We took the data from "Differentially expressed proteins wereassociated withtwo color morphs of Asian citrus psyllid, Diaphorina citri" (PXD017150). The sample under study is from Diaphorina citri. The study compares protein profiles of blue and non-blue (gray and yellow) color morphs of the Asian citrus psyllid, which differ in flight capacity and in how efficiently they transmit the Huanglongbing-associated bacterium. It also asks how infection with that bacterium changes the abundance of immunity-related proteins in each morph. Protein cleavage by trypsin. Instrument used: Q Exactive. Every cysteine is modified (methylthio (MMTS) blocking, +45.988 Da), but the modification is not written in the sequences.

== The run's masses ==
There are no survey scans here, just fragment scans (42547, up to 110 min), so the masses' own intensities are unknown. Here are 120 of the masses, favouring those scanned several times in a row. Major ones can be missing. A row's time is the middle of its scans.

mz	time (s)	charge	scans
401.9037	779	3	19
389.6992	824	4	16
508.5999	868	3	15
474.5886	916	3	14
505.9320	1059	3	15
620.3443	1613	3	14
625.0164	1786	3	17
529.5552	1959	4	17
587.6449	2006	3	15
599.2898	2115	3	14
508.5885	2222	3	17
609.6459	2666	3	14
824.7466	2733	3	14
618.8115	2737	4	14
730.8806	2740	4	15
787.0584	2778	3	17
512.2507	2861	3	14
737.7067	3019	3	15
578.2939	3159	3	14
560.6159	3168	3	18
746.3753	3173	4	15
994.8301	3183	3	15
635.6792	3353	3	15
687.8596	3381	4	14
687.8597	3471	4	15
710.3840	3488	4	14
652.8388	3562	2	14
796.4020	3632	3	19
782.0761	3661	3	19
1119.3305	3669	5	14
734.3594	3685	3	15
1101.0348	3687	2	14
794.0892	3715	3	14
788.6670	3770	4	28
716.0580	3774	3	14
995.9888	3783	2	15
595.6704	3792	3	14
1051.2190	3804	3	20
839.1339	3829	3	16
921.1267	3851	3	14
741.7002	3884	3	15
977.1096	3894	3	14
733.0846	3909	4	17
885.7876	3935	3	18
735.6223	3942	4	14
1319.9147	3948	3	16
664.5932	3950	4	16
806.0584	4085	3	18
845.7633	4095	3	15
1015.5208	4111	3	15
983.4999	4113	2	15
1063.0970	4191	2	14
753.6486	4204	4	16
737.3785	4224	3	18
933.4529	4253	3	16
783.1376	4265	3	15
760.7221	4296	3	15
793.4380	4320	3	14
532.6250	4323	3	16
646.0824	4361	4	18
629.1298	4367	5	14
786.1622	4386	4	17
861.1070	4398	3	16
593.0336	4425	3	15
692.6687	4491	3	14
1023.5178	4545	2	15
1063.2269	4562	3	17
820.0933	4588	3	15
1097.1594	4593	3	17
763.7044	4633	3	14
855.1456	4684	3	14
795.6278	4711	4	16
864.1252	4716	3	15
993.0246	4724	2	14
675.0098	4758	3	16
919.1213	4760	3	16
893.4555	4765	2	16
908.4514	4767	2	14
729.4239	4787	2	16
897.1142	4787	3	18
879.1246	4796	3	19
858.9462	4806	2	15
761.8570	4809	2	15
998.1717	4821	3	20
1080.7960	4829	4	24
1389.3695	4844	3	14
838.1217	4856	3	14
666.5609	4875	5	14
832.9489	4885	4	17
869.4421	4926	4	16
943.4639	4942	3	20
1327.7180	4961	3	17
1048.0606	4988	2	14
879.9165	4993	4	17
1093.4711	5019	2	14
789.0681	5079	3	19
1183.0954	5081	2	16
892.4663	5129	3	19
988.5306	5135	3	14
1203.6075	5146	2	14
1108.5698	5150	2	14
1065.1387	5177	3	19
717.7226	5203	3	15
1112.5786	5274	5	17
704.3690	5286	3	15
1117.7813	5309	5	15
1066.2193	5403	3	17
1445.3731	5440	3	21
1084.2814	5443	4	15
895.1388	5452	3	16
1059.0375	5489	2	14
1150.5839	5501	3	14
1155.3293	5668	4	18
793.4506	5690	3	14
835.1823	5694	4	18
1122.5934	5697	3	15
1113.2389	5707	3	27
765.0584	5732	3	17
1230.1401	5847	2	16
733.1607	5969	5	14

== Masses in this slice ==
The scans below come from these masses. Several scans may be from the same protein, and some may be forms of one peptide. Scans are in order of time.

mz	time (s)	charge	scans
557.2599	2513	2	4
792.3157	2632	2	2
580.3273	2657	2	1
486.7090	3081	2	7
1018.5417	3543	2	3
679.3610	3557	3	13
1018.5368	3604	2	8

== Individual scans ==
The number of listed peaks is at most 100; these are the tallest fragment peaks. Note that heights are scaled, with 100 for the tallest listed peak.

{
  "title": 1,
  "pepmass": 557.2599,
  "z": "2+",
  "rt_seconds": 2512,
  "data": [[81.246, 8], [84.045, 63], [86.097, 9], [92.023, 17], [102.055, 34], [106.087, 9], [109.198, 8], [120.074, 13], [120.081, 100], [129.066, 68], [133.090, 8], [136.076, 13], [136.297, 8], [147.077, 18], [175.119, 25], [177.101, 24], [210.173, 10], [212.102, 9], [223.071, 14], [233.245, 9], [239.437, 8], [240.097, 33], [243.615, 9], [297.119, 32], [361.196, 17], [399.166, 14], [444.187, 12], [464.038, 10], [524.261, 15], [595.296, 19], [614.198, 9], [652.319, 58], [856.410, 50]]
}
Peptide candidates: {"EQGFGAYWR": "99%"}
From: ADP/ATP translocase (LOC103510243, A0A3Q0IV54)
What each peak is: E-H2O immonium 84.05 | a1 102.06 | F immonium 120.08 | internal GA 129.07 | Y immonium 136.08 | y1 175.12 | b2-H2O 240.10 | b3-H2O 297.12 | y2 361.20 | b4-H2O 444.19 | y3 524.26 | y4 595.30 | y5 652.32 | y7 856.41

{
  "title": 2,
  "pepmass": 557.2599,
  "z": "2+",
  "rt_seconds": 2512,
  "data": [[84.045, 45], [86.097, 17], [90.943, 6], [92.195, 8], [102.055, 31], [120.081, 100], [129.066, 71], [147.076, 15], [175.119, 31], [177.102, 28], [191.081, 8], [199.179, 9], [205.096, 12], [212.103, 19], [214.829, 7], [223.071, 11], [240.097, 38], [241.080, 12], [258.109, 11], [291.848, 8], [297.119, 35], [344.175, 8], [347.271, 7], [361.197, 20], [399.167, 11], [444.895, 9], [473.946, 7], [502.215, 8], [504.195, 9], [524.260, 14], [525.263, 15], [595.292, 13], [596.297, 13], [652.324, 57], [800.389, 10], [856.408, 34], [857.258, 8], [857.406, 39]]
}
Same precursor as scan 1 and at about the same time. The peaks in common include scan 1's y1, y2, y3, y4, y5 and y7.
Peptide candidates: {"EQGFGAYWR": "99%"}
From: ADP/ATP translocase (LOC103510243, A0A3Q0IV54)
What each peak is: E-H2O immonium 84.05 | a1 102.06 | F immonium 120.08 | internal GA 129.07 | y1 175.12 | internal GF-CO 177.10 | internal GF 205.10 | b2-H2O 240.10 | b2-NH3 241.08 | b2 258.11 | b3-H2O 297.12 | y2-NH3 344.18 | y2 361.20 | y3 524.26 | y4 595.29 | y5 652.32 | y7 856.41

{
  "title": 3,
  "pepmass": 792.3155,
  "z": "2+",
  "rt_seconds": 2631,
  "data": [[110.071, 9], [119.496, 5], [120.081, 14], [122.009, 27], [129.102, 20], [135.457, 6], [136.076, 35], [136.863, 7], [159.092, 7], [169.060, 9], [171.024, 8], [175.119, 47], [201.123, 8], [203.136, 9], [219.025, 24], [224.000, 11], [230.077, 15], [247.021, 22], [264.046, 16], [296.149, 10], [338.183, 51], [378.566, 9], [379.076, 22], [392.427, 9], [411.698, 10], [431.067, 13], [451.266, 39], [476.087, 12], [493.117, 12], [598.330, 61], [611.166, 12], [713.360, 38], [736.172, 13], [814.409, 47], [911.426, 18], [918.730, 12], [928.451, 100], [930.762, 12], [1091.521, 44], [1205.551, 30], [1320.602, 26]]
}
Peptide candidates: {"CNDNYNTDFIYR": "99%"}
From: 6-phosphofructokinase (LOC103516513, A0A3Q0JCM1)
What each peak is: F immonium 120.08 | a1 122.01 | Y immonium 136.08 | y1 175.12 | internal ND 230.08 | b2-NH3 247.02 | b2 264.05 | y2 338.18 | b3 379.08 | y3 451.27 | b4-NH3 476.09 | b4 493.12 | y4 598.33 | y5 713.36 | y6 814.41 | y7-NH3 911.43 | y7 928.45 | y8 1091.52 | y9 1205.55

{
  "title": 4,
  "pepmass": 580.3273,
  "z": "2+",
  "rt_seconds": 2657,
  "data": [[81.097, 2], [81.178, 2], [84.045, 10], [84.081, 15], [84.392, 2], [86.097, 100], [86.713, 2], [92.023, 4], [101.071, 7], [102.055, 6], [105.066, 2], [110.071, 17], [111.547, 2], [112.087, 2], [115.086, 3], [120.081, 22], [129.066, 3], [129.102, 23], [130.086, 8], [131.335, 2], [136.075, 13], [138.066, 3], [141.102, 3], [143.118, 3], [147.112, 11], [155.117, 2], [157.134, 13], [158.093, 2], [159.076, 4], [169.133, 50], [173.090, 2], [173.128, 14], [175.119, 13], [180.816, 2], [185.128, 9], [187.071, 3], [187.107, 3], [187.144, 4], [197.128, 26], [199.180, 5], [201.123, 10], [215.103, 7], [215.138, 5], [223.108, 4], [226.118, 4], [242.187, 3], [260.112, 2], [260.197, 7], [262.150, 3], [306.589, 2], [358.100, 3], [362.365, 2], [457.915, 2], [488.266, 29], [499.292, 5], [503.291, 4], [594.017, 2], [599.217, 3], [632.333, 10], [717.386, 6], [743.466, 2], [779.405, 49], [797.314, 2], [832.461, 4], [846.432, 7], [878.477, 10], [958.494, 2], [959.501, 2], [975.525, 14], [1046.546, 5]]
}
Peptide candidates: {"IAPVFEQLSR": "99%"}
From: Thioredoxin-like protein 1 (LOC103507655, A0A1S3CYD2)
What each peak is: E-H2O immonium 84.05 | L/I immonium 86.10 | Q immonium 101.07 | E immonium 102.06 | R-NH3 immonium 112.09 | F immonium 120.08 | a2 157.13 | y1-NH3 158.09 | internal PV-CO 169.13 | internal LS-CO 173.13 | y1 175.12 | b2 185.13 | internal PV 197.13 | internal LS 201.12 | y2 262.15 | y8++ 488.27 | y4 503.29 | y5 632.33 | y6 779.41 | y7 878.48 | y8-NH3 958.49 | y8-NH3 isotope 959.50 | y8 975.53

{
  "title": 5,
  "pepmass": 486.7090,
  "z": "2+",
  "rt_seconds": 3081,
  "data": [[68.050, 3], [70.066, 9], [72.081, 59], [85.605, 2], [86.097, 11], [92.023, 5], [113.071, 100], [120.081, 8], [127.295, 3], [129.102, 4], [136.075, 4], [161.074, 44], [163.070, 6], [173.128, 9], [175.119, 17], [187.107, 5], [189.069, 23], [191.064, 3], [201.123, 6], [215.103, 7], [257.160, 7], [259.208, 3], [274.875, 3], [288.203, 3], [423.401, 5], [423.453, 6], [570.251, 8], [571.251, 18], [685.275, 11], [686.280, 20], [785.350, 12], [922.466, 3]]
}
Peptide candidates: {"GMVDCFVR": "98%"}
From: ADP/ATP translocase (LOC103510243, A0A3Q0IV54)
What each peak is: V immonium 72.08 | F immonium 120.08 | a2 161.07 | y1 175.12 | internal VD-CO 187.11 | b2 189.07 | internal VD 215.10 | y2-NH3 257.16 | y4 570.25 | y5 685.28

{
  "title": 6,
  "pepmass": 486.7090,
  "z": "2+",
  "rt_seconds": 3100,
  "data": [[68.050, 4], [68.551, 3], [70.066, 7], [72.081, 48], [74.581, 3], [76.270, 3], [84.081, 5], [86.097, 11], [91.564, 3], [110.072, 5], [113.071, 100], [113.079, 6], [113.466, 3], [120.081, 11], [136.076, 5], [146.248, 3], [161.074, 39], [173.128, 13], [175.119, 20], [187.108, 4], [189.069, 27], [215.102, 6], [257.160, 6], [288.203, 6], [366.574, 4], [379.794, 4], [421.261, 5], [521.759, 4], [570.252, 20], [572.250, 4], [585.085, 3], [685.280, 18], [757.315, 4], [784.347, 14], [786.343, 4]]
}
Same precursor as scan 5 and at about the same time. Shared peaks include scan 5's b2, y1, y4 and y5.
Peptide candidates: {"GMVDCFVR": "99%"}
From: ADP/ATP translocase (LOC103510243, A0A3Q0IV54)
What each peak is: V immonium 72.08 | F immonium 120.08 | a2 161.07 | y1 175.12 | internal VD-CO 187.11 | b2 189.07 | internal VD 215.10 | y2-NH3 257.16 | y4 570.25 | y5 685.28 | y6 784.35

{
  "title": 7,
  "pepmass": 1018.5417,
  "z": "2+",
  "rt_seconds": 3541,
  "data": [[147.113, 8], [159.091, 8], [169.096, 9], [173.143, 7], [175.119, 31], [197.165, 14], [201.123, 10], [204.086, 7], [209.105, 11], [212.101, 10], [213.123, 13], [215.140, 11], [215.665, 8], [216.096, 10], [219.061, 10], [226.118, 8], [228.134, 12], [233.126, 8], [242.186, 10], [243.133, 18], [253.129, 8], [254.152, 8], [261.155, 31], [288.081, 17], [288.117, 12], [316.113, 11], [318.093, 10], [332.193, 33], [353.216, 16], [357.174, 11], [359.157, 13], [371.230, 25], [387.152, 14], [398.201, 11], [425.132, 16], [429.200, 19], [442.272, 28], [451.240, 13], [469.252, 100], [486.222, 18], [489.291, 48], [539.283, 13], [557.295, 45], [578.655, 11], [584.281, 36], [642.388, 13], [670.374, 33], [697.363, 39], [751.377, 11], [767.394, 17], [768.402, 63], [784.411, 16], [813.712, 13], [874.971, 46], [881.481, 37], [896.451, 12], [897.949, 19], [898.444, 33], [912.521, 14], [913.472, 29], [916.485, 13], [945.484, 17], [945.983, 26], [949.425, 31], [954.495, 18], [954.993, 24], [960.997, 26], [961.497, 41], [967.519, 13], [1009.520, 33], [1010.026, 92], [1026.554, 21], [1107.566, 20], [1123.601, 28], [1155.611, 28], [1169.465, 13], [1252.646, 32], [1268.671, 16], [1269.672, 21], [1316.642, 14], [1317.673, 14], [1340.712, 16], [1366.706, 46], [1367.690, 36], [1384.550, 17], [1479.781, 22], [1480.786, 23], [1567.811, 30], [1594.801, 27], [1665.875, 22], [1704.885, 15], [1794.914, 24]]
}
Peptide candidates: {"KVEAENIEPLRSIGHESK": "80%", "KVEAEINEPLRSIGHESK": "10%"}
From: General transcriptional corepressor trfA-like (LOC103511334, A0A3Q0J2H6), if the peptide is right
What each peak is for the leading candidate: y1 147.11 | internal ENI 357.17 | b5-H2O 539.28 | b5 557.30 | b7-NH3 767.39 | b7 784.41 | b8-NH3 896.45 | b8 913.47 | b17++ 945.48 | y17-NH3++ 945.98 | y17++ 954.50 | y17++ isotope 954.99 | precursor-H2O++ 1009.52 | precursor-NH3++ 1010.03 | y9 1026.55 | b10 1123.60 | y11 1252.65 | b12 1366.71 | y13 1479.78 | y13 isotope 1480.79

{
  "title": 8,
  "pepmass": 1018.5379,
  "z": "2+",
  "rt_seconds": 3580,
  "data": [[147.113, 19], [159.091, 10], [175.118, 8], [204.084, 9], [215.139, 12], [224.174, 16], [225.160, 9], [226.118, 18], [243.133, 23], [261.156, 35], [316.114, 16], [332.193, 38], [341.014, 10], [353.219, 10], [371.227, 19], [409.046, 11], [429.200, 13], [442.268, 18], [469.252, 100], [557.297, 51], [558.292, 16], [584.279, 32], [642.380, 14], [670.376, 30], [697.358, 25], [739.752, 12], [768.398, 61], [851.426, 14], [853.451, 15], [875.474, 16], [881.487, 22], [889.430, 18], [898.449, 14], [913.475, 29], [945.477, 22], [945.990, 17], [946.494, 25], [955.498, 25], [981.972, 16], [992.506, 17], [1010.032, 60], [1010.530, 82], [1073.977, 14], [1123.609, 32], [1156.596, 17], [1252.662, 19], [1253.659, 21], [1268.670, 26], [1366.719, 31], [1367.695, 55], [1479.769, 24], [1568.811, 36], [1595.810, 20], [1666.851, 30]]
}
Peptide candidates: {"KVEAENIEPLRSIGHESK": "85%", "another sequence or form": "15%"}
From: General transcriptional corepressor trfA-like (LOC103511334, A0A3Q0J2H6)
What each peak is: y1 147.11 | internal VEAE 429.20 | b5 557.30 | b8 913.48 | b17++ 945.48 | y17-NH3++ 945.99 | y17-NH3++ isotope 946.49 | b9-H2O 992.51 | precursor-NH3++ 1010.03 | b9 1010.53 | b10 1123.61 | y11 1252.66 | y11 isotope 1253.66 | b12 1366.72 | y13 1479.77

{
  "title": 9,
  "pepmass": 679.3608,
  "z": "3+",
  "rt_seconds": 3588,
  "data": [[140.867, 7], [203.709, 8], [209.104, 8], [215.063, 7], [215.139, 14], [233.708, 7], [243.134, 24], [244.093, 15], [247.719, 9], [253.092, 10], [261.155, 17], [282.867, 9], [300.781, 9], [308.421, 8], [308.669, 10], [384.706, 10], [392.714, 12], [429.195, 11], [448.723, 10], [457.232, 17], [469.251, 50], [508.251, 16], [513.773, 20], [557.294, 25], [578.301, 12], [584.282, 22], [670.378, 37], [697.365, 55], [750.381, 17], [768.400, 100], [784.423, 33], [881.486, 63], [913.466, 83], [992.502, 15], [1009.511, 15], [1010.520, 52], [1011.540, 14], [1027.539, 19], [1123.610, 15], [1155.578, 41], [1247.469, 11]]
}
The same neutral mass as scan 8, in a different charge state and at about the same time. Recurring here: that scan's b5, b8, b9 and b10.
Peptide candidates: {"KVEAENIEPLRSIGHESK": "65%", "another sequence or form": "35%"}
From: General transcriptional corepressor trfA-like (LOC103511334, A0A3Q0J2H6), if the peptide is right
What each peak is: b7++ 392.71 | b8-NH3++ 448.72 | b8++ 457.23 | b5 557.29 | b7 784.42 | b8 913.47 | b9-H2O 992.50 | b9 1010.52 | b10 1123.61

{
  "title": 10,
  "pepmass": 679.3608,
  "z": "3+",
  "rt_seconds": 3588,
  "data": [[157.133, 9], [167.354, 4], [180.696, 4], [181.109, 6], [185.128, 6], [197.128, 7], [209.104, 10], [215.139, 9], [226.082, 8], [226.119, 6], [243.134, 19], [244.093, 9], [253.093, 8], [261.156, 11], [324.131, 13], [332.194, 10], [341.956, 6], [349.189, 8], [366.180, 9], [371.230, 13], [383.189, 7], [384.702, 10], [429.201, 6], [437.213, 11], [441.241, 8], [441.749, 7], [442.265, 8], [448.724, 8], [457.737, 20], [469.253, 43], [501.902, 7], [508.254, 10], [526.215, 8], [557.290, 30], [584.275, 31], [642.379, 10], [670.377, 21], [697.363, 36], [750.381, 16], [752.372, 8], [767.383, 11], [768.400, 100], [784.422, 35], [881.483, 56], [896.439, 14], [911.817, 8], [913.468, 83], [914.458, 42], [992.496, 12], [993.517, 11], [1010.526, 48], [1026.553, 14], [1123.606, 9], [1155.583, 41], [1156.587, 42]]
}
Same neutral mass as scan 8, in a different charge state and at about the same time. Recurring here: that scan's b5, b8, b9 and b10.
Peptide candidates: {"KVEAENIEPLRSIGHESK": "80%", "another sequence or form": "20%"}
From: General transcriptional corepressor trfA-like (LOC103511334, A0A3Q0J2H6), if the peptide is right
What each peak is: internal GHE 324.13 | internal VEAE 429.20 | internal IGHE 437.21 | b8-NH3++ 448.72 | b5 557.29 | b7-NH3 767.38 | b7 784.42 | b8-NH3 896.44 | b8 913.47 | b9-H2O 992.50 | b9 1010.53 | y9 1026.55 | b10 1123.61

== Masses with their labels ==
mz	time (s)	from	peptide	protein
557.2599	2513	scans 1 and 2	EQGFGAYWR	ADP/ATP translocase (A0A3Q0IV54)
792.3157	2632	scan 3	CNDNYNTDFIYR	6-phosphofructokinase (A0A3Q0JCM1)
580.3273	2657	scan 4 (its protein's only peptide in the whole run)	IAPVFEQLSR	Thioredoxin-like protein 1 (A0A1S3CYD2) (rests on one peptide)
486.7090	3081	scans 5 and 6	GMVDCFVR	ADP/ATP translocase (A0A3Q0IV54)
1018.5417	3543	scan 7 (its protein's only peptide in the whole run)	KVEAENIEPLRSIGHESK (uncertain)	General transcriptional corepressor trfA-like (A0A3Q0J2H6), if the peptide is right (rests on one peptide)
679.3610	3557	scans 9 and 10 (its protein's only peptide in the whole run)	KVEAENIEPLRSIGHESK (uncertain)	General transcriptional corepressor trfA-like (A0A3Q0J2H6), if the peptide is right (rests on one peptide)
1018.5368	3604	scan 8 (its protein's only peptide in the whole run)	KVEAENIEPLRSIGHESK	General transcriptional corepressor trfA-like (A0A3Q0J2H6) (rests on one peptide)

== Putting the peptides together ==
- Scans 1, 2, 5 and 6: 2 peptides of ADP/ATP translocase (LOC103510243, A0A3Q0IV54). These scans cover residues 23-30 and 34-42 of its 294 residues.